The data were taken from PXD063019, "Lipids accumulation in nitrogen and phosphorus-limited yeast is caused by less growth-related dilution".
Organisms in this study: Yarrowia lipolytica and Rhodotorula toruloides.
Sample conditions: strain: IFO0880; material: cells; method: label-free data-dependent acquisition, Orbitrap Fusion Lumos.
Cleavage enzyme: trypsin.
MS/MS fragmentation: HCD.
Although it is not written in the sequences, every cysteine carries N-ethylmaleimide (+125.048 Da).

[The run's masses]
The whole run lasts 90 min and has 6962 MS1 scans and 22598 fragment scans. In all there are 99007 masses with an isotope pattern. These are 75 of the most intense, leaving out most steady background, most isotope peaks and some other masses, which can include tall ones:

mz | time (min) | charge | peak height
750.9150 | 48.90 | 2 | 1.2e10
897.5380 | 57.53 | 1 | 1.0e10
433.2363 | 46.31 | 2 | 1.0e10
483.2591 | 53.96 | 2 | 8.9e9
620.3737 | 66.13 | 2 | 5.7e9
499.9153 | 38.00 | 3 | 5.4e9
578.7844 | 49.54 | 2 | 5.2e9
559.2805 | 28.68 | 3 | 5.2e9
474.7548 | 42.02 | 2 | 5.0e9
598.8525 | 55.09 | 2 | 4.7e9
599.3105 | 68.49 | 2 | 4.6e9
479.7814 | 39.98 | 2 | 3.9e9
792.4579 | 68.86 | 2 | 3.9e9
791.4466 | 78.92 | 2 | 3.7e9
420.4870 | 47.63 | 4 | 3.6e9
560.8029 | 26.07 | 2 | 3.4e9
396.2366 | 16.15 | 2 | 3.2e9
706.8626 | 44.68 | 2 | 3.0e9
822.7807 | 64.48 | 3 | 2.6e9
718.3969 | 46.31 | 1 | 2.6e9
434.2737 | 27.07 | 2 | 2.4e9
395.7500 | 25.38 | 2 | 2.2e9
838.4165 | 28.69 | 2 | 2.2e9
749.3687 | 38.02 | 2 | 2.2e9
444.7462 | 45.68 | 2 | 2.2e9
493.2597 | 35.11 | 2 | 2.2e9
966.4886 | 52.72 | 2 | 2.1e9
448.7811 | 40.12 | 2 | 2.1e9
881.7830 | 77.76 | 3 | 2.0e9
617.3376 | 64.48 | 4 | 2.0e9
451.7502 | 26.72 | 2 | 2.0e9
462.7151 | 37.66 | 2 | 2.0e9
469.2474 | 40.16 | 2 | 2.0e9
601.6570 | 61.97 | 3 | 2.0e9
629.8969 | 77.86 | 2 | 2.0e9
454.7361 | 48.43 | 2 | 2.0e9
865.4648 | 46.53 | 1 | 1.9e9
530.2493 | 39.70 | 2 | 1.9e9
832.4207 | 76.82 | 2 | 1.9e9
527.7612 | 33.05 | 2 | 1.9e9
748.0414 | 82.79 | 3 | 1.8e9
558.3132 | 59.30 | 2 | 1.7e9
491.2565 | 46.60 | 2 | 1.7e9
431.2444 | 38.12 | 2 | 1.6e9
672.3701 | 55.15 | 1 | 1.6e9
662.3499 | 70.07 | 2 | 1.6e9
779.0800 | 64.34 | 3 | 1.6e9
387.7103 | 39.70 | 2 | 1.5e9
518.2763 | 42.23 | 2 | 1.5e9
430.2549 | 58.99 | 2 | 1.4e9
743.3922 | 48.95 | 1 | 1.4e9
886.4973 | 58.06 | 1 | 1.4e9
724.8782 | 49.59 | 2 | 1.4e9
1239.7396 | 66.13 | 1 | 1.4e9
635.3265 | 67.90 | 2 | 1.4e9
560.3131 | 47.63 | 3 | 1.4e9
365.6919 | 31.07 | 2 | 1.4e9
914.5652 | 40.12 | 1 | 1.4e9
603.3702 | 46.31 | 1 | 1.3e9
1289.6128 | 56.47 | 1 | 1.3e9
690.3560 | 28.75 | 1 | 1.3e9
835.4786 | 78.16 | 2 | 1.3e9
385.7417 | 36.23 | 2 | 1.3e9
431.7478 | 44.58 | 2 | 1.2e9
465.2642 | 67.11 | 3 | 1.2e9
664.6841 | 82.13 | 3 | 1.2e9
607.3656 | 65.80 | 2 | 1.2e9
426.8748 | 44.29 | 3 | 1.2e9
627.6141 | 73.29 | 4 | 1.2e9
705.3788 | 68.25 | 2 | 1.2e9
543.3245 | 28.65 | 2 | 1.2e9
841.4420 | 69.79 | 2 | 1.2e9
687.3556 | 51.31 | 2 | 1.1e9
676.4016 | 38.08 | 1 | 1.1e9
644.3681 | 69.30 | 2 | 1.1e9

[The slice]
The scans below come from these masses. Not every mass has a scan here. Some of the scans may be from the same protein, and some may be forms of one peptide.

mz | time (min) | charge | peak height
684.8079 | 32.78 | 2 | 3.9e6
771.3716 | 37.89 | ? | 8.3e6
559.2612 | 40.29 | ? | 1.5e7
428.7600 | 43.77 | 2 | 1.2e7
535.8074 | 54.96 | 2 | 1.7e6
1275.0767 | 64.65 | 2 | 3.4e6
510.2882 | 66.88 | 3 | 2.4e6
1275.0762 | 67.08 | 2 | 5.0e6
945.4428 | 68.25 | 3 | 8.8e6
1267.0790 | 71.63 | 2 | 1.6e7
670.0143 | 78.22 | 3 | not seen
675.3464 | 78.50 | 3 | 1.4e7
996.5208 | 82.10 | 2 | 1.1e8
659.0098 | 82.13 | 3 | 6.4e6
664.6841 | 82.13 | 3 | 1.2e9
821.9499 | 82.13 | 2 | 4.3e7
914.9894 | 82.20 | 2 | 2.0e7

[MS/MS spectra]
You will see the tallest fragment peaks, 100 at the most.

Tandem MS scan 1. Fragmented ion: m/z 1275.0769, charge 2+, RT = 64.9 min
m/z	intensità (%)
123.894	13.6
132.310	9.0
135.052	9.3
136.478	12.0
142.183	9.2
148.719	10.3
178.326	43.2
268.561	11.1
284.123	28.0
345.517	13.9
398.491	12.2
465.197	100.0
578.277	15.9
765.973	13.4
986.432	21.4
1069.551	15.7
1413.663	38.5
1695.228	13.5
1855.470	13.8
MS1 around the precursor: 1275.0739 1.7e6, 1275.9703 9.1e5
Peak identities: y(4) 465.197, y(5) +L 578.277, b(9) 1069.551, b(12) +ETN 1413.663, b(18)++ 986.432, int PAD 284.123
First choice: YEGIQLEHVETNPM(+15.99)AEGGLPADY (55%)

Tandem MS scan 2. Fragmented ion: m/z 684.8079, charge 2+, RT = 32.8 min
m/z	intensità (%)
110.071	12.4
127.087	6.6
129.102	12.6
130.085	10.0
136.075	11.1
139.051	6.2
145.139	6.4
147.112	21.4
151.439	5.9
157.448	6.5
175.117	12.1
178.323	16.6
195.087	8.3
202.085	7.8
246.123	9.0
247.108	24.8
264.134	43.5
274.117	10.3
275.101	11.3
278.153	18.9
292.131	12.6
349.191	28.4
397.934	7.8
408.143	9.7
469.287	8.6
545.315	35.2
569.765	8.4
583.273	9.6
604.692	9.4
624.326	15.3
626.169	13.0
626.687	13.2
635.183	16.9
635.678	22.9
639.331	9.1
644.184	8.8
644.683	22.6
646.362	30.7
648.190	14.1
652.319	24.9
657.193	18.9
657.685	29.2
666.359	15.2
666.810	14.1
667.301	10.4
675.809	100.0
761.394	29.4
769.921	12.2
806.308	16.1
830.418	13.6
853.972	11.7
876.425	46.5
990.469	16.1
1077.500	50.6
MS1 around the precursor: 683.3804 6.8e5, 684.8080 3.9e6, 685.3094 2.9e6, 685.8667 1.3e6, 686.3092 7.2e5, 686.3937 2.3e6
Peak identities: y(1) +K 147.112, y(2) +M 278.153, y(3) +A 349.191, y(5) +PV 545.315, y(6) +T 646.362, y(7) +D 761.394, y(8) +N(+0.98) 876.425, y(9) +N 990.469, y(10) +S 1077.500, b(2) +QY 292.131, y(1)-H2O 129.102, y(1)-NH3 130.085, b(2)-H2O 274.117, b(2)-NH3 275.101, b(7)-H2O 806.308, a(2) 264.134, precursor-H2O++ 675.809, int SN 202.085, Y immonium 136.075
First choice: QYSNN(+0.98)DTPVAMK (85%); else QYSN(+0.98)NDTPVAMK (10%)
The fragments leave the site open.

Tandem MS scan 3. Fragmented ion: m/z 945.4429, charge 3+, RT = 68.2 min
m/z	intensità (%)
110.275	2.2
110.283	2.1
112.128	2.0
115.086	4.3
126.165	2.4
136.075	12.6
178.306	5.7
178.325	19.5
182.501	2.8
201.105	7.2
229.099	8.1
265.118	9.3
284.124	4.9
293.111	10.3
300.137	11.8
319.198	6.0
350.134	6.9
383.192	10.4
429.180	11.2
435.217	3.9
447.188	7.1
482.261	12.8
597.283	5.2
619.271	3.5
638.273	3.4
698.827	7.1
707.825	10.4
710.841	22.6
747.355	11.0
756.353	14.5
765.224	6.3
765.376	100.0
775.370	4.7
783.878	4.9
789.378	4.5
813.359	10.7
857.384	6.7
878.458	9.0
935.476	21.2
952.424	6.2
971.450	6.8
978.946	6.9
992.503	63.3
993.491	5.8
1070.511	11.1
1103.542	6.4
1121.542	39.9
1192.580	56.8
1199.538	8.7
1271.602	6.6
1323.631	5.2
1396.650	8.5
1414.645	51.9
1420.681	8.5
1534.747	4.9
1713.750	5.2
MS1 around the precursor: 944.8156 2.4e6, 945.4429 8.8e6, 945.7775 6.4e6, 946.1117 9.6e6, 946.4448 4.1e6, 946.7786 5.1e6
Peak identities: y(3) +TAK 319.198, y(4) +Y 482.261, y(5) +D 597.283, y(7) +PA 765.376, y(7)++ 383.192, y(8) +L 878.458, y(9) +G 935.476, y(10) +G 992.503, y(11) +E 1121.542, y(12) +A 1192.580, y(13) +M 1323.631, y(14) +P 1420.681, y(14)++ 710.841, y(24)++ 1271.602, b(2) +YE 293.111, b(3) +G 350.134, b(8) 971.450, b(9) +V 1070.511, b(10) +E 1199.538, b(12) +TN 1414.645, b(12)++ 707.825, b(13)++ +P 756.353, b(15) +MA 1713.750, b(15)++ 857.384, b(18)++ +EGG 978.946, y(7)-H2O 747.355, y(11)-H2O 1103.542, b(12)-H2O 1396.650, b(12)-H2O++ 698.827, b(14)-NH3++ 813.359, a(2) 265.118, int PM-CO 201.105, int PM 229.099, int PAD 284.124, int PMA 300.137, int PMAE 429.180, int PADY 447.188, int PADYTA 619.271, Y immonium 136.075
First choice: YEGIQ(+0.98)LEHVETNPMAEGGLPADYTAK (90%)

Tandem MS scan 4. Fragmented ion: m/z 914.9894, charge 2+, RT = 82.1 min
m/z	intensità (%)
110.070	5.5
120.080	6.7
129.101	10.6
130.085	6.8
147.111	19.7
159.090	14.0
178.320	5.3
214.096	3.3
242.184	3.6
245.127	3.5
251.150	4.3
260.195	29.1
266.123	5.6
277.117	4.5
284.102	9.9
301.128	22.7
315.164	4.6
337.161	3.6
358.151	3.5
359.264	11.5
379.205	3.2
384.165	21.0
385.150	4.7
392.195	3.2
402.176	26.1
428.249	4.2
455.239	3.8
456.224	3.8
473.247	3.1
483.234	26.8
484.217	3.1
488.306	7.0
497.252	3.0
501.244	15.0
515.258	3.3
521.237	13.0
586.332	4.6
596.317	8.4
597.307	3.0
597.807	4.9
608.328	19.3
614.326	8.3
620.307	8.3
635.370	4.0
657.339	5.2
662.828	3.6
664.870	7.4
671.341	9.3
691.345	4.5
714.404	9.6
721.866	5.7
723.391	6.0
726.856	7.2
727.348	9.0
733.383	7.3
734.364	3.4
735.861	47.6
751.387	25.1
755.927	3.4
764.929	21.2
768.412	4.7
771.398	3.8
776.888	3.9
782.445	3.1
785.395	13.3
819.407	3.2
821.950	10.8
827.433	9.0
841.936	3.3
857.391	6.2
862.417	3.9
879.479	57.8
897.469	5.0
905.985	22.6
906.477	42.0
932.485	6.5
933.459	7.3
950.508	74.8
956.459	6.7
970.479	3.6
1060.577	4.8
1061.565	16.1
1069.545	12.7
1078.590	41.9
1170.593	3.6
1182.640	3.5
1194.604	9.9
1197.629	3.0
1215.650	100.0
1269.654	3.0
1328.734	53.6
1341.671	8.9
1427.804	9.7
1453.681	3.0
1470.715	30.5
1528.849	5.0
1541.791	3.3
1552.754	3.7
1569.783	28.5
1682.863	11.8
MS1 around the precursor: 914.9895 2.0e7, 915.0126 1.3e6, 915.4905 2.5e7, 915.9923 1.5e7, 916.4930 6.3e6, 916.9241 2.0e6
Peak identities: y(1) +K 147.111, y(2) +I 260.195, y(3) +V 359.264, y(4) +E 488.306, y(5) +F 635.370, y(6) +F 782.445, y(9) +QAP 1078.590, y(10) +H 1215.650, y(10)++ 608.328, y(11) +I 1328.734, y(11)++ 664.870, y(12) +V 1427.804, y(12)++ 714.404, y(13) +T 1528.849, y(13)++ 764.929, y(14)++ +N 821.950, b(2) +WN 301.128, b(3) +T 402.176, b(4) +V 501.244, b(5) +I 614.326, b(6) +H 751.387, b(10) 1194.604, b(10)++ 597.807, b(11) +F 1341.671, b(11)++ 671.341, b(12) +E 1470.715, b(12)++ 735.861, b(13) +V 1569.783, b(13)++ 785.395, b(14) +I 1682.863, b(14)++ 841.936, y(1)-H2O 129.101, y(1)-NH3 130.085, y(2)-H2O 242.184, y(9)-H2O 1060.577, y(9)-NH3 1061.565, y(10)-H2O 1197.629, y(13)-H2O++ 755.927, b(2)-NH3 284.102, b(3)-H2O 384.165, b(3)-NH3 385.150, b(4)-H2O 483.234, b(4)-NH3 484.217, b(5)-H2O 596.317, b(5)-NH3 597.307, b(6)-H2O 733.383, b(6)-NH3 734.364, b(7)-NH3 862.417, b(8)-NH3 933.459, b(11)-NH3++ 662.828, b(12)-NH3 1453.681, b(12)-H2O++ 726.856, b(12)-NH3++ 727.348, b(13)-NH3 1552.754, b(13)-NH3++ 776.888, a(4) 473.247, a(5) 586.332, a(6) 723.391, a(13) 1541.791, precursor-H2O++ 905.985, precursor-NH3++ 906.477, int PF 245.127, int IH 251.150, int HQ 266.123, int FE 277.117, int NTV 315.164, int HQA 337.161, int IHQ 379.205, int PFF 392.195, int NTVI 428.249, int PFFE 521.237, int PFFEV 620.307, H immonium 110.070, F immonium 120.080, W immonium 159.090
First choice: WNTVIHQAPFFEVIK (99%)

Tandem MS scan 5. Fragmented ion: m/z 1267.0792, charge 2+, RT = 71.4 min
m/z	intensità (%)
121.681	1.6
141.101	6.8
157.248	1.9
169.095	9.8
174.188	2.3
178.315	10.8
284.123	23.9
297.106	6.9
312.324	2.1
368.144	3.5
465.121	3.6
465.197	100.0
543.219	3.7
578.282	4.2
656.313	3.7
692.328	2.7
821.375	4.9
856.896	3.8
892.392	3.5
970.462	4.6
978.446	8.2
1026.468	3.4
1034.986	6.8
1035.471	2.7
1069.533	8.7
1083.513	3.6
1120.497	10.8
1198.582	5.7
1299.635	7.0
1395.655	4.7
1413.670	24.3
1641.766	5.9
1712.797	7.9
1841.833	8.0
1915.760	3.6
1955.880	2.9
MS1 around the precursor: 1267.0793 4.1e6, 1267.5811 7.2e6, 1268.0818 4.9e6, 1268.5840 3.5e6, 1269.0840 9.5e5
Peak identities: y(2) +DY 297.106, y(3) +A 368.144, y(4) +P 465.197, y(5) +L 578.282, y(7) +GG 692.328, y(8) +E 821.375, y(9) +A 892.392, y(11) +PM 1120.497, b(8) 970.462, b(9) +V 1069.533, b(10) +E 1198.582, b(11) +T 1299.635, b(12) +N 1413.670, b(14) +PM 1641.766, b(15) +A 1712.797, b(15)++ 856.896, b(16) +E 1841.833, b(18) +GG 1955.880, b(18)++ 978.446, b(19)++ +L 1034.986, b(20)++ +P 1083.513, b(12)-H2O 1395.655, b(19)-NH3++ 1026.468, int PA-CO 141.101, int PA 169.095, int PAD 284.123, int PMAEGG 543.219
First choice: YEGIQLEHVETNPMAEGGLPADY (99%)

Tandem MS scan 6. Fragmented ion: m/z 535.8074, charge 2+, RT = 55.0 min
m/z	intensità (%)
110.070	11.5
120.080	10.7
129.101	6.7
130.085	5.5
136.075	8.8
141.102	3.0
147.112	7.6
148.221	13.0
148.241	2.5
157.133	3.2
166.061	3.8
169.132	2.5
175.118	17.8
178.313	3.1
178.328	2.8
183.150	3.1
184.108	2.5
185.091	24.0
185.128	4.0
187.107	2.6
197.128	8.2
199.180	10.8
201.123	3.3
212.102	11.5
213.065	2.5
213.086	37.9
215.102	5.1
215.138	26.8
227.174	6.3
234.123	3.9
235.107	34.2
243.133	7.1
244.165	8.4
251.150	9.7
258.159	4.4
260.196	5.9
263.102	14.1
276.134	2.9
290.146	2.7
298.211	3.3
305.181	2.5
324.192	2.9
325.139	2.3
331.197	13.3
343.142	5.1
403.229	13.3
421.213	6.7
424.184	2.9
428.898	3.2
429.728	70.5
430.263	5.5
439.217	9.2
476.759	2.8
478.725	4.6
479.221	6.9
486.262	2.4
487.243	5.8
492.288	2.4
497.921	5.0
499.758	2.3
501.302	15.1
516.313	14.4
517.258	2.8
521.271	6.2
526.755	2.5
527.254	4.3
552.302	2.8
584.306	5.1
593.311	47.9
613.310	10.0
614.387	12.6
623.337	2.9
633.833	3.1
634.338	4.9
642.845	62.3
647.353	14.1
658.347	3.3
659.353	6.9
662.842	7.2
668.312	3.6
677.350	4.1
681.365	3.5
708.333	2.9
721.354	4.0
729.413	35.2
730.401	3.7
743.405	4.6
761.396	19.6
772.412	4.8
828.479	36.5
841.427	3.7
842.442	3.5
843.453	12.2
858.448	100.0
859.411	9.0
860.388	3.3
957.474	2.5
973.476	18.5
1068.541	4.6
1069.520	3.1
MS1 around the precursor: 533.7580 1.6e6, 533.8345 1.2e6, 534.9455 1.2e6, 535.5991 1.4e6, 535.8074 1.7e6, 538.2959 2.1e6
Peak identities: y(1) +K 147.112, y(2) +P 244.165, y(3) +S 331.197, y(4) +V 430.263, y(5) +A 501.302, y(6) +L 614.387, y(7) +D 729.413, y(8) +V 828.479, b(2) +EI 243.133, y(1)-H2O 129.101, y(1)-NH3 130.085, b(3)-H2O 324.192, b(4)-H2O 439.217, b(5)-H2O 552.302, b(6)-H2O 623.337, a(2) 215.138
First choice: EIVDLAVSPK (99%)

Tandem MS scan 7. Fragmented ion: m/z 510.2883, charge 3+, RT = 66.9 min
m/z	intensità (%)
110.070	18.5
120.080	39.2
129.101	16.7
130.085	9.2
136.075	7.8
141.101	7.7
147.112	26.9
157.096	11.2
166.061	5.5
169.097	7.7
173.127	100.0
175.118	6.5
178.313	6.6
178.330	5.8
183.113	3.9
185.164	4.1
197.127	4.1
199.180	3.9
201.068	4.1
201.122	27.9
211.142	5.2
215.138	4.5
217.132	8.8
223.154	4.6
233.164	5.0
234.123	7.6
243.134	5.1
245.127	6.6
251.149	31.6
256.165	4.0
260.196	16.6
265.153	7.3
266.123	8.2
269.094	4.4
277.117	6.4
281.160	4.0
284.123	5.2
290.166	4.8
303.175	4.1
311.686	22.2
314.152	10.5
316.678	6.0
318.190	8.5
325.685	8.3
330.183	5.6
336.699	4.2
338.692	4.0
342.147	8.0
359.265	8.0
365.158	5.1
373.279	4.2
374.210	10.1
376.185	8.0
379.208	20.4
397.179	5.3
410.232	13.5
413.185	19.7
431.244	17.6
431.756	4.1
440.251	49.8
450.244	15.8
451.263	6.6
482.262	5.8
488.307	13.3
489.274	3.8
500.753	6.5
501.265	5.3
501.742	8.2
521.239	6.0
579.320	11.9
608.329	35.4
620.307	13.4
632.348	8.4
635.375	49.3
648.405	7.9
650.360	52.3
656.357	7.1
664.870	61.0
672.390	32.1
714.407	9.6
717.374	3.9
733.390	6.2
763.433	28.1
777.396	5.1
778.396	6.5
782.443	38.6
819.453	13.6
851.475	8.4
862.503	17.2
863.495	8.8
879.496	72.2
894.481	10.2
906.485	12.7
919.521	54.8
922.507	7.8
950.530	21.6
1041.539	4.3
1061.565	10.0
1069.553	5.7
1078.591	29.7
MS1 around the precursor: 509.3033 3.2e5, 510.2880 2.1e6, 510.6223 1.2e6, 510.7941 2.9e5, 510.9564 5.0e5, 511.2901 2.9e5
Against scan 4, this peptide measures about 300.12 Da lighter. The peaks in common include that scan's y(3), y(4), y(5), y(6), y(9), y(10)++, y(11)++ and y(12)++. Moved by the same mass: that scan's b(4) to 201.122 (b(2) here), b(6) to 451.263 (b(4) here), b(10) to 894.481 (b(8) here), b(11) to 1041.539 (b(9) here).
Peak identities: y(1) +K 147.112, y(2) +I 260.196, y(3) +V 359.265, y(4) +E 488.307, y(5) +F 635.375, y(5)++ 318.190, y(6) +F 782.443, y(7) +P 879.496, y(7)++ 440.251, y(8) +A 950.530, y(9) +Q 1078.591, y(10)++ +H 608.329, y(11)++ +I 664.870, y(12)++ +V 714.407, b(2) +TV 201.122, b(4) +IH 451.263, b(5) +Q 579.320, b(5)++ 290.166, b(6) +A 650.360, b(6)++ 325.685, b(7)++ +P 374.210, b(8) +F 894.481, b(9) +F 1041.539, y(1)-H2O 129.101, y(1)-NH3 130.085, y(7)-H2O++ 431.244, y(9)-NH3 1061.565, y(11)-NH3++ 656.357, b(2)-H2O 183.113, b(4)-H2O++ 217.132, b(5)-H2O++ 281.160, b(6)-H2O 632.348, b(6)-H2O++ 316.678, a(2) 173.127, int AP-CO 141.101, int AP 169.097, int IH-CO 223.154, int PF 245.127, int IH 251.149, int HQ 266.123, int FE 277.117, int FEV 376.185, int IHQ 379.208, int IHQA 450.244, int PFFE 521.239, int PFFEV 620.307, int PFFEVI 733.390, H immonium 110.070, F immonium 120.080
First choice: TVIHQAPFFEVIK (99%)

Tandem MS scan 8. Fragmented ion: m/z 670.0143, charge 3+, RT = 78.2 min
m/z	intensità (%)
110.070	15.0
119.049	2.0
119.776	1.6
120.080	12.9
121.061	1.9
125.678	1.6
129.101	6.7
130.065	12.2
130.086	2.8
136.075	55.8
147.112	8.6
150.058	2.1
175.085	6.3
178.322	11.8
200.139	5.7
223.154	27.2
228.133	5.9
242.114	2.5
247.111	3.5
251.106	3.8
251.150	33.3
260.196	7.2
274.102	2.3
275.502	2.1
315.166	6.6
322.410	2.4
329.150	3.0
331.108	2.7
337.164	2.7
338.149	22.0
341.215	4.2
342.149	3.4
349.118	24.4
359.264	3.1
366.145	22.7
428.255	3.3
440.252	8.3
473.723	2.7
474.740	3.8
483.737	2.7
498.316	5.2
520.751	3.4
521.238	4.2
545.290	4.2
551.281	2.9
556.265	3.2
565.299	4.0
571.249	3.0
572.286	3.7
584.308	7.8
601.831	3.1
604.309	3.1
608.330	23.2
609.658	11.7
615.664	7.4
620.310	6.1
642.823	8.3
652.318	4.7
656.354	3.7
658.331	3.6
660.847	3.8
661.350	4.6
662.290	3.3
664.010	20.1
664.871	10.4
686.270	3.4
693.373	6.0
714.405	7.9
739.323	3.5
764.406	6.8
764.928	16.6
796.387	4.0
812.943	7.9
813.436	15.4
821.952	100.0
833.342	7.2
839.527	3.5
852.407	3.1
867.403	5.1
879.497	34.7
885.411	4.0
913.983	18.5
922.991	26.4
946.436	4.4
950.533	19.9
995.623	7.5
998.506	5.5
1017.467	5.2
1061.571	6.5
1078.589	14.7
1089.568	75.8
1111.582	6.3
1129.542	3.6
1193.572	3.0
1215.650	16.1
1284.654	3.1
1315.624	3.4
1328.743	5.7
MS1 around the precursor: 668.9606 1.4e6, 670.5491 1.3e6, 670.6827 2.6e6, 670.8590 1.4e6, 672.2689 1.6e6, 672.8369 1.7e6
Against scan 4, this peptide measures about 179.06 Da heavier. Shared peaks include scan 4's y(9), y(10), y(10)++, y(11), y(11)++, y(12)++, y(13)++ and y(14)++.
Peak identities: y(1) +K 147.112, y(2) +I 260.196, y(3) +V 359.264, y(7) 879.497, y(7)++ 440.252, y(8) +A 950.533, y(9) +Q 1078.589, y(10) +H 1215.650, y(10)++ 608.330, y(11) +I 1328.743, y(11)++ 664.871, y(12)++ +V 714.405, y(13)++ +T 764.928, y(14)++ +N 821.952, y(15)++ +W(+15.99) 922.991, y(15)+++ 615.664, b(2) +YW(+15.99) 366.145, b(9) 1129.542, y(1)-H2O 129.101, y(1)-NH3 130.086, y(9)-NH3 1061.571, y(11)-NH3++ 656.354, y(14)-H2O++ 812.943, y(14)-NH3++ 813.436, y(15)-H2O++ 913.983, b(5)-H2O 662.290, b(8)-H2O++ 520.751, b(8)-NH3++ 521.238, b(9)-H2O++ 556.265, a(2) 338.149, precursor-H2O+++ 664.010, int IH-CO 223.154, int IH 251.150, int NTV 315.166, int HQA 337.164, int PFFEV 620.310, H immonium 110.070, F immonium 120.080, Y immonium 136.075
First choice: YW(+15.99)NTVIHQAPFFEVIK (90%)

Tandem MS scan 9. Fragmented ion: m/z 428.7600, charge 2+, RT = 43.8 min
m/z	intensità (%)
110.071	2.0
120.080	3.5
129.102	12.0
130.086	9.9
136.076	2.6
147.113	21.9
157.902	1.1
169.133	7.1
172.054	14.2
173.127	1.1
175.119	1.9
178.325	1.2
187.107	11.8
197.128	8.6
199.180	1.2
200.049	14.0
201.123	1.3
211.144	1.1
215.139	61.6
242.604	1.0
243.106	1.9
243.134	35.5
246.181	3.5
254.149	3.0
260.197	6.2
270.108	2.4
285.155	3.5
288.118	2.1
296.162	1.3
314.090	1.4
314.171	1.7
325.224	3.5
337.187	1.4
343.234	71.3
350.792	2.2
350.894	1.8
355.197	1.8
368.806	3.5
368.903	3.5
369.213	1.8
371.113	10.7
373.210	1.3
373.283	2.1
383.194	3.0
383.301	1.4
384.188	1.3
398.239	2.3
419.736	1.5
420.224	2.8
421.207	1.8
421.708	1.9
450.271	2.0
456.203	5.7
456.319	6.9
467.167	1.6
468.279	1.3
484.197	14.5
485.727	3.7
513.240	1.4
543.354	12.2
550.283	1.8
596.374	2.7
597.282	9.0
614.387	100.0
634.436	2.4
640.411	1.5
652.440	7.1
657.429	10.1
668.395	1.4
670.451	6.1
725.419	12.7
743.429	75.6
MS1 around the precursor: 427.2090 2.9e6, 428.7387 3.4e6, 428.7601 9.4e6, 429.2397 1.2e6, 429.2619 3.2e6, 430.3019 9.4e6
Peak identities: y(1) +K 147.113, y(2) +V 246.181, y(3) +P 343.234, y(4) +L 456.319, y(5) +S 543.354, y(6) +A 614.387, y(7) +E 743.429, b(2) +IE 243.134, b(3) +A 314.171, y(1)-H2O 129.102, y(1)-NH3 130.086, y(3)-H2O 325.224, y(6)-H2O 596.374, y(7)-H2O 725.419, b(3)-H2O 296.162, b(4)-H2O 383.194, a(2) 215.139, int PV-CO 169.133, int SL-CO 173.127, int PV 197.128, int SL 201.123, int LP 211.144, int EAS-H2O 270.108, int EAS 288.118, int ASLP 369.213
First choice: IEASLPVK (99%)

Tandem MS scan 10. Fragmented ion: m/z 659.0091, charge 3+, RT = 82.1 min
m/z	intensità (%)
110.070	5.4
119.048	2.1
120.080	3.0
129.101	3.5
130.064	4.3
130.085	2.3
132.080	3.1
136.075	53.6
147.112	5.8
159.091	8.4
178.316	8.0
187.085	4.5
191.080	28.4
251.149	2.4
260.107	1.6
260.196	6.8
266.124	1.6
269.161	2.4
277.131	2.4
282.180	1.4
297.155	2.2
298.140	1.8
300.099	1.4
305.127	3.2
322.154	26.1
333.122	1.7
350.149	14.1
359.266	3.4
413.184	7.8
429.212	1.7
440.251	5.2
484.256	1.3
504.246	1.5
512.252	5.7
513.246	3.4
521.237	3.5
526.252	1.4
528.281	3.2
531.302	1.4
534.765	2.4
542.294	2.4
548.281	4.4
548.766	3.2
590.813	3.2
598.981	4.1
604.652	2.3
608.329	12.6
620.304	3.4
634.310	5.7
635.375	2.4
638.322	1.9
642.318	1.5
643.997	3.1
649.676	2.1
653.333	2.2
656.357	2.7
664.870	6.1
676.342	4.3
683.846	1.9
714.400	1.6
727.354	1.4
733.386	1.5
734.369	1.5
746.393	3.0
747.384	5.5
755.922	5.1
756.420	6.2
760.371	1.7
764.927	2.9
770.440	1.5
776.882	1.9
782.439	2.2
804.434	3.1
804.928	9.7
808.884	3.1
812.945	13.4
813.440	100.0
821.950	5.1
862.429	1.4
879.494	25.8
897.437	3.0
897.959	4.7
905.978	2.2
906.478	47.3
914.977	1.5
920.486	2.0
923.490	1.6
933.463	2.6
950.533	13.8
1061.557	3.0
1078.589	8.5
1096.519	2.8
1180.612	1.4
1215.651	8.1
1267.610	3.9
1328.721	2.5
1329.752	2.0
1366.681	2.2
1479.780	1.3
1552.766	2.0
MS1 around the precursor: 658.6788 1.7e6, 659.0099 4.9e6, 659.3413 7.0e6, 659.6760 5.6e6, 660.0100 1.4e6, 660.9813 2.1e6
Peak identities: nothing assigned
First choice: unidentified

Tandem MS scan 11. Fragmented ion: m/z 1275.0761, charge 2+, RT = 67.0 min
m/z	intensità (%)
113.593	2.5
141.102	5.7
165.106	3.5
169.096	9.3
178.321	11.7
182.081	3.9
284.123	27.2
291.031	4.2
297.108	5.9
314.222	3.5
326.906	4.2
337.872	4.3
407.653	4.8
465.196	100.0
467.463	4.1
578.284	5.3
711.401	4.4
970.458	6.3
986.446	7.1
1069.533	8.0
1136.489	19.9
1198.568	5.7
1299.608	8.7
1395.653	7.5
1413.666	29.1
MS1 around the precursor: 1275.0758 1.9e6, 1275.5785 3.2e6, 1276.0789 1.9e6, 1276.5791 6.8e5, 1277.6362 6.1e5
Compared with scan 5, this peptide measures about 15.99 Da heavier. Recurring here: that scan's b(8), b(9), b(10), b(11), b(12), y(2), y(4) and y(5). Moved by the same mass, divided by the ion's charge: that scan's b(18)++ to 986.446, y(11) to 1136.489.
Peak identities: y(1) +Y 182.081, y(2) +D 297.108, y(4) +PA 465.196, y(5) +L 578.284, y(11) 1136.489, b(8) 970.458, b(9) +V 1069.533, b(10) +E 1198.568, b(11) +T 1299.608, b(12) +N 1413.666, b(18)++ 986.446, b(12)-H2O 1395.653, int PA-CO 141.102, int PA 169.096, int PAD 284.123
First choice: YEGIQLEHVETNPM(+15.99)AEGGLPADY (85%)

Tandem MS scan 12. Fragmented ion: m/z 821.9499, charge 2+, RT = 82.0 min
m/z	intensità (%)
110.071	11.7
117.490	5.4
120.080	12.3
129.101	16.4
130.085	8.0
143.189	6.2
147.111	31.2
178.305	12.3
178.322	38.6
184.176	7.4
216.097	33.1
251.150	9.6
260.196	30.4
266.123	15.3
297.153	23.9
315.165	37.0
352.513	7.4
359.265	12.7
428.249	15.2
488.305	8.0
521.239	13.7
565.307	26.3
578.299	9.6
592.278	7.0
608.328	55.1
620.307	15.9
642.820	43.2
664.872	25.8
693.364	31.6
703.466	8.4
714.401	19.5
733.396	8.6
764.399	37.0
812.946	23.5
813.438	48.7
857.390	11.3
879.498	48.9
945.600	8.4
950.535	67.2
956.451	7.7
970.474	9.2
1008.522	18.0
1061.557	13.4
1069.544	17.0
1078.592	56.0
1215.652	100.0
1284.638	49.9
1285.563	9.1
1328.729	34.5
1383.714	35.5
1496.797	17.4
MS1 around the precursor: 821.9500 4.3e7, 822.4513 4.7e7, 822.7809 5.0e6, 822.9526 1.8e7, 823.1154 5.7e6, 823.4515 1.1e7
Relative to scan 7, this peptide measures about 114.04 Da heavier. The peaks in common include that scan's y(3), y(4), y(7), y(8), y(9), y(10)++, y(11)++ and y(12)++. Shifted by that mass: that scan's b(2) to 315.165 (b(3) here), b(4) to 565.307 (b(5) here), b(5) to 693.364 (b(6) here), b(6) to 764.399 (b(7) here), b(8) to 1008.522 (b(9) here).
Peak identities: y(1) +K 147.111, y(2) +I 260.196, y(3) +V 359.265, y(4) +E 488.305, y(7) +PFF 879.498, y(8) +A 950.535, y(9) +Q 1078.592, y(10) +H 1215.652, y(10)++ 608.328, y(11) +I 1328.729, y(11)++ 664.872, y(12)++ +V 714.401, b(2) +NT 216.097, b(3) +V 315.165, b(4) +I 428.249, b(5) +H 565.307, b(6) +Q 693.364, b(7) +A 764.399, b(9) +PF 1008.522, b(10)++ +F 578.299, b(11) +E 1284.638, b(11)++ 642.820, b(12) +V 1383.714, b(13) +I 1496.797, y(1)-H2O 129.101, y(1)-NH3 130.085, y(9)-NH3 1061.557, b(3)-H2O 297.153, precursor-H2O++ 812.946, precursor-NH3++ 813.438, int IH 251.150, int HQ 266.123, int PFFE 521.239, int PFFEV 620.307, H immonium 110.071, F immonium 120.080
First choice: NTVIHQAPFFEVIK (99%)

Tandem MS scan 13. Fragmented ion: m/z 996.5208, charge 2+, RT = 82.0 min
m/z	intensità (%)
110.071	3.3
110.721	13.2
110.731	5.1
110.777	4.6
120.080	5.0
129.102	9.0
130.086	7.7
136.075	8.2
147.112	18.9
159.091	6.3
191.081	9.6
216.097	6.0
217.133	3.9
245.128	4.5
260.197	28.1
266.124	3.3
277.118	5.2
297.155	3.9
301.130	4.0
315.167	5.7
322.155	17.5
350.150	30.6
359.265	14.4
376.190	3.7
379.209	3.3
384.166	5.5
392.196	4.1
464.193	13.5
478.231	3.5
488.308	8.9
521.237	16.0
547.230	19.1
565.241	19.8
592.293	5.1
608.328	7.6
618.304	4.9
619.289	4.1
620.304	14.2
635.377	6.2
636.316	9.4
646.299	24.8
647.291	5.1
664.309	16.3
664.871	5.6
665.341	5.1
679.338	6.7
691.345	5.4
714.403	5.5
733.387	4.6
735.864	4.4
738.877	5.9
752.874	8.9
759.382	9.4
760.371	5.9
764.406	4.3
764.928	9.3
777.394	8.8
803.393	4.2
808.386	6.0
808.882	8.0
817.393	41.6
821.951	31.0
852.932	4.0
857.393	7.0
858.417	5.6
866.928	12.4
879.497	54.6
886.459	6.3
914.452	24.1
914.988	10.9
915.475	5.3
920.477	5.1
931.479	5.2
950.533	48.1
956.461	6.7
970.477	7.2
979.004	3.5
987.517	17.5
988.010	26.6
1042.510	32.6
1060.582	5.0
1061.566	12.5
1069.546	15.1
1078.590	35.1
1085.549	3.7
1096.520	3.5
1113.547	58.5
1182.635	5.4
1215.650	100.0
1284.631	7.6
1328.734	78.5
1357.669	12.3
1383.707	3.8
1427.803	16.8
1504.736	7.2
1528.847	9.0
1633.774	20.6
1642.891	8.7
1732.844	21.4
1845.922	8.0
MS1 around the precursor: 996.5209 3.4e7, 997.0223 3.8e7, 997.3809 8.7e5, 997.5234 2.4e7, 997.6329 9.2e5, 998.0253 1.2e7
Against scan 8, the neutral mass is about 15.99 Da lighter. Shared peaks include scan 8's y(9), y(10), y(10)++, y(11), y(11)++, y(12)++, y(13)++ and y(14)++. Moved by the same mass, divided by the ion's charge: that scan's b(2) to 350.150, b(9) to 1113.547, y(15)++ to 914.988.
Peak identities: y(1) +K 147.112, y(2) +I 260.197, y(3) +V 359.265, y(4) +E 488.308, y(5) +F 635.377, y(7) +PF 879.497, y(8) +A 950.533, y(9) +Q 1078.590, y(10) +H 1215.650, y(10)++ 608.328, y(11) +I 1328.734, y(11)++ 664.871, y(12) +V 1427.803, y(12)++ 714.403, y(13) +T 1528.847, y(13)++ 764.928, y(14) +N 1642.891, y(14)++ 821.951, y(15)++ +W 914.988, b(2) +YW 350.150, b(3) +N 464.193, b(4) +T 565.241, b(5) +V 664.309, b(6) +I 777.394, b(7) +H 914.452, b(8) +Q 1042.510, b(9) +A 1113.547, b(11) +PF 1357.669, b(11)++ 679.338, b(12) +F 1504.736, b(12)++ 752.874, b(13) +E 1633.774, b(13)++ 817.393, b(14) +V 1732.844, b(14)++ 866.928, b(15) +I 1845.922, y(1)-H2O 129.102, y(1)-NH3 130.086, y(9)-H2O 1060.582, y(9)-NH3 1061.566, b(4)-H2O 547.230, b(5)-H2O 646.299, b(6)-H2O 759.382, b(6)-NH3 760.371, b(9)-NH3 1096.520, b(13)-H2O++ 808.386, b(13)-NH3++ 808.882, b(14)-NH3++ 858.417, a(2) 322.155, a(5) 636.316, a(7) 886.459, a(9) 1085.549, precursor-H2O++ 987.517, precursor-NH3++ 988.010, int NT 216.097, int PF-CO 217.133, int PF 245.128, int HQ 266.124, int FE 277.118, int QAP 297.155, int WN 301.130, int NTV 315.167, int IHQ 379.209, int PFF 392.196, int PFFE 521.237, int PFFEV 620.304, int PFFEVI 733.387, H immonium 110.071, F immonium 120.080, Y immonium 136.075, W immonium 159.091
First choice: YWNTVIHQAPFFEVIK (99%)

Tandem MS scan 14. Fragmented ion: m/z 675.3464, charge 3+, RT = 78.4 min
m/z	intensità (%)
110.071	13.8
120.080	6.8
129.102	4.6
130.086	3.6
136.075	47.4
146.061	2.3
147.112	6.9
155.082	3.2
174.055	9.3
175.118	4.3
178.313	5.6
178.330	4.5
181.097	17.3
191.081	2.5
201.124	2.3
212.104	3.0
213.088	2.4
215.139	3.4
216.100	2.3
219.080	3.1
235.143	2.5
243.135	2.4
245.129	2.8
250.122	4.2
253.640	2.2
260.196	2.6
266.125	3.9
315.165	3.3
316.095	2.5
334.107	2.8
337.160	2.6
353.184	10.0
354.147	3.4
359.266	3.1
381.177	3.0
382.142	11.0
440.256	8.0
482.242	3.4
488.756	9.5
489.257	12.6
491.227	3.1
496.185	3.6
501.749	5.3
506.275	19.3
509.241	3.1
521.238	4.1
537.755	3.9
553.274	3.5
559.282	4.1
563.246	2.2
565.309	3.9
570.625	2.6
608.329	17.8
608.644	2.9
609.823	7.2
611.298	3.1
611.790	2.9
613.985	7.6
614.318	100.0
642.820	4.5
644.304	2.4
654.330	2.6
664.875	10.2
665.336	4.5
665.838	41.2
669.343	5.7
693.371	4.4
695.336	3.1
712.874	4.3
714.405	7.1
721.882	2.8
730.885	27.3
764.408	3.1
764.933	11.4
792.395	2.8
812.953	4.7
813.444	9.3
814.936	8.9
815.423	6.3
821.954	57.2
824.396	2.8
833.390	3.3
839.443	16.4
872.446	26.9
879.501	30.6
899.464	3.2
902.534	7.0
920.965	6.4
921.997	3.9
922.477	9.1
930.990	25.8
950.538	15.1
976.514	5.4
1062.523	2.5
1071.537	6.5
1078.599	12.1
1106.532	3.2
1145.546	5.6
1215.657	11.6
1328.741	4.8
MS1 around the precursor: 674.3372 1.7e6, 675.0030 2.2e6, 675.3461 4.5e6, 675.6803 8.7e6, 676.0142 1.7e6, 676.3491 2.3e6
Compared with scan 13, the neutral mass is about 31.99 Da heavier. Recurring here: scan 13's y(9), y(10), y(10)++, y(11), y(11)++, y(12)++, y(13)++ and y(14)++. Moved by the same mass, divided by the ion's charge: scan 13's b(2) to 382.142, b(3) to 496.185, b(9) to 1145.546, b(11)++ to 695.336, b(13)++ to 833.390.
Peak identities: y(1) +K 147.112, y(2) +I 260.196, y(3) +V 359.266, y(7) 879.501, y(7)++ 440.256, y(8) +A 950.538, y(9) +Q 1078.599, y(10) +H 1215.657, y(10)++ 608.329, y(11) +I 1328.741, y(11)++ 664.875, y(12)++ +V 714.405, y(13)++ +T 764.933, y(14)++ +N 821.954, y(15)++ +W(+31.99) 930.990, b(2) +YW(+31.99) 382.142, b(3) +N 496.185, b(8)++ 537.755, b(9) +A 1145.546, b(11)++ +PF 695.336, b(13)++ +FE 833.390, y(1)-H2O 129.102, y(1)-NH3 130.086, y(14)-H2O++ 812.953, y(14)-NH3++ 813.444, y(15)-NH3++ 922.477, a(2) 354.147, precursor-H2O+++ 669.343, int TV 201.124, int NT 216.100, int PF 245.129, int HQ 266.125, int NTV 315.165, int PFFE 521.238, H immonium 110.071, F immonium 120.080, Y immonium 136.075
First choice: YW(+31.99)NTVIHQAPFFEVIK (90%)

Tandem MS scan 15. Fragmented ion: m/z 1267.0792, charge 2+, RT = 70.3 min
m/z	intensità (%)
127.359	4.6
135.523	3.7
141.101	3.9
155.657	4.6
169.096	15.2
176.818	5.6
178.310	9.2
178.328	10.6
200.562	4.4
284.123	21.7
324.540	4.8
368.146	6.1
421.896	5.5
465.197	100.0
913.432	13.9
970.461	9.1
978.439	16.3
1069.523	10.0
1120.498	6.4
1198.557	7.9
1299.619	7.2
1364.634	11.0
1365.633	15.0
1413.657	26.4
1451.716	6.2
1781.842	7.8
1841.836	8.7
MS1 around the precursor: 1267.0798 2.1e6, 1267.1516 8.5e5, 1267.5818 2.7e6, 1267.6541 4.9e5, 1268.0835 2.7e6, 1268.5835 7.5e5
The same precursor as scan 5. Shared peaks include scan 5's b(10), b(11), b(12), b(16), b(18)++, y(3), y(4) and y(11).
Peak identities: y(3) +ADY 368.146, y(4) +P 465.197, y(11) 1120.498, b(8) 970.461, b(9) +V 1069.523, b(10) +E 1198.557, b(11) +T 1299.619, b(12) +N 1413.657, b(16) 1841.836, b(18)++ +GG 978.439, int PA-CO 141.101, int PA 169.096, int PAD 284.123
First choice: YEGIQLEHVETNPMAEGGLPADY (90%)

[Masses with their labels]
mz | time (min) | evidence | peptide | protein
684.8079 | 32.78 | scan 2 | QYSNN(+0.98)DTPVAMK (site uncertain) | BY PROTMAP: gi|472582181|gb|EMS19877.1| elongation factor 1-gamma [Rhodosporidium toruloides NP11] gi|647399716|emb|CDR44662.1| RHTO0S09e07470g1_1 [Rhodosporidium toruloides] (A0A0K3CLU9)
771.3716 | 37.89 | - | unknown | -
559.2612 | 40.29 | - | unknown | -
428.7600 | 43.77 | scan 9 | IEASLPVK | Proteophosphoglycan ppg4 (A0A0K3CD37)
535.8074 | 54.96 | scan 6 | EIVDLAVSPK | Proteophosphoglycan ppg4 (A0A0K3CD37)
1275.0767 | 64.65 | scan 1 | YEGIQLEHVETNPM(+15.99)AEGGLPADY (uncertain) | BY PROTMAP: gi|472582181|gb|EMS19877.1| elongation factor 1-gamma [Rhodosporidium toruloides NP11] gi|647399716|emb|CDR44662.1| RHTO0S09e07470g1_1 [Rhodosporidium toruloides] (A0A0K3CLU9), if the peptide is right
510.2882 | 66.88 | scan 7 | TVIHQAPFFEVIK | BY PROTMAP: gi|472582181|gb|EMS19877.1| elongation factor 1-gamma [Rhodosporidium toruloides NP11] gi|647399716|emb|CDR44662.1| RHTO0S09e07470g1_1 [Rhodosporidium toruloides] (A0A0K3CLU9)
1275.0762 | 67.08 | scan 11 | YEGIQLEHVETNPM(+15.99)AEGGLPADY | BY PROTMAP: gi|472582181|gb|EMS19877.1| elongation factor 1-gamma [Rhodosporidium toruloides NP11] gi|647399716|emb|CDR44662.1| RHTO0S09e07470g1_1 [Rhodosporidium toruloides] (A0A0K3CLU9)
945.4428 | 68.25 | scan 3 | YEGIQ(+0.98)LEHVETNPMAEGGLPADYTAK | BY PROTMAP: gi|472582181|gb|EMS19877.1| elongation factor 1-gamma [Rhodosporidium toruloides NP11] gi|647399716|emb|CDR44662.1| RHTO0S09e07470g1_1 [Rhodosporidium toruloides] (A0A0K3CLU9)
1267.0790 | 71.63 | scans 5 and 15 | YEGIQLEHVETNPMAEGGLPADY | BY PROTMAP: gi|472582181|gb|EMS19877.1| elongation factor 1-gamma [Rhodosporidium toruloides NP11] gi|647399716|emb|CDR44662.1| RHTO0S09e07470g1_1 [Rhodosporidium toruloides] (A0A0K3CLU9)
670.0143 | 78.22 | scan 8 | YW(+15.99)NTVIHQAPFFEVIK | BY PROTMAP: gi|472582181|gb|EMS19877.1| elongation factor 1-gamma [Rhodosporidium toruloides NP11] gi|647399716|emb|CDR44662.1| RHTO0S09e07470g1_1 [Rhodosporidium toruloides] (A0A0K3CLU9)
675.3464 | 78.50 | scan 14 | YW(+31.99)NTVIHQAPFFEVIK | BY PROTMAP: gi|472582181|gb|EMS19877.1| elongation factor 1-gamma [Rhodosporidium toruloides NP11] gi|647399716|emb|CDR44662.1| RHTO0S09e07470g1_1 [Rhodosporidium toruloides] (A0A0K3CLU9)
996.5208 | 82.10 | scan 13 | YWNTVIHQAPFFEVIK | BY PROTMAP: gi|472582181|gb|EMS19877.1| elongation factor 1-gamma [Rhodosporidium toruloides NP11] gi|647399716|emb|CDR44662.1| RHTO0S09e07470g1_1 [Rhodosporidium toruloides] (A0A0K3CLU9)
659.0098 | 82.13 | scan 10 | unknown | -
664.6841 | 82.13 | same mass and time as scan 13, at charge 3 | YWNTVIHQAPFFEVIK | BY PROTMAP: gi|472582181|gb|EMS19877.1| elongation factor 1-gamma [Rhodosporidium toruloides NP11] gi|647399716|emb|CDR44662.1| RHTO0S09e07470g1_1 [Rhodosporidium toruloides] (A0A0K3CLU9)
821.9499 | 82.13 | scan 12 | NTVIHQAPFFEVIK | BY PROTMAP: gi|472582181|gb|EMS19877.1| elongation factor 1-gamma [Rhodosporidium toruloides NP11] gi|647399716|emb|CDR44662.1| RHTO0S09e07470g1_1 [Rhodosporidium toruloides] (A0A0K3CLU9)
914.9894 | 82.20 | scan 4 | WNTVIHQAPFFEVIK | BY PROTMAP: gi|472582181|gb|EMS19877.1| elongation factor 1-gamma [Rhodosporidium toruloides NP11] gi|647399716|emb|CDR44662.1| RHTO0S09e07470g1_1 [Rhodosporidium toruloides] (A0A0K3CLU9)

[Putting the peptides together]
- Scans 2, 3, 4, 5, 7, 8, 11, 12, 13, 14 and 15: 7 peptides of BY PROTMAP: gi|472582181|gb|EMS19877.1| elongation factor 1-gamma [Rhodosporidium toruloides NP11] gi|647399716|emb|CDR44662.1| RHTO0S09e07470g1_1 [Rhodosporidium toruloides] (FGENESH: predicted gene_11.39, A0A0K3CLU9). These scans cover residues 24-49, 190-205 and 276-287 of its 410 residues. Scan 1 may belong here too.
- Scans 6 and 9: 2 peptides of Proteophosphoglycan ppg4 (FGENESH: predicted gene_4.97, A0A0K3CD37). These scans cover residues 438-447 and 981-988 of its 1394 residues.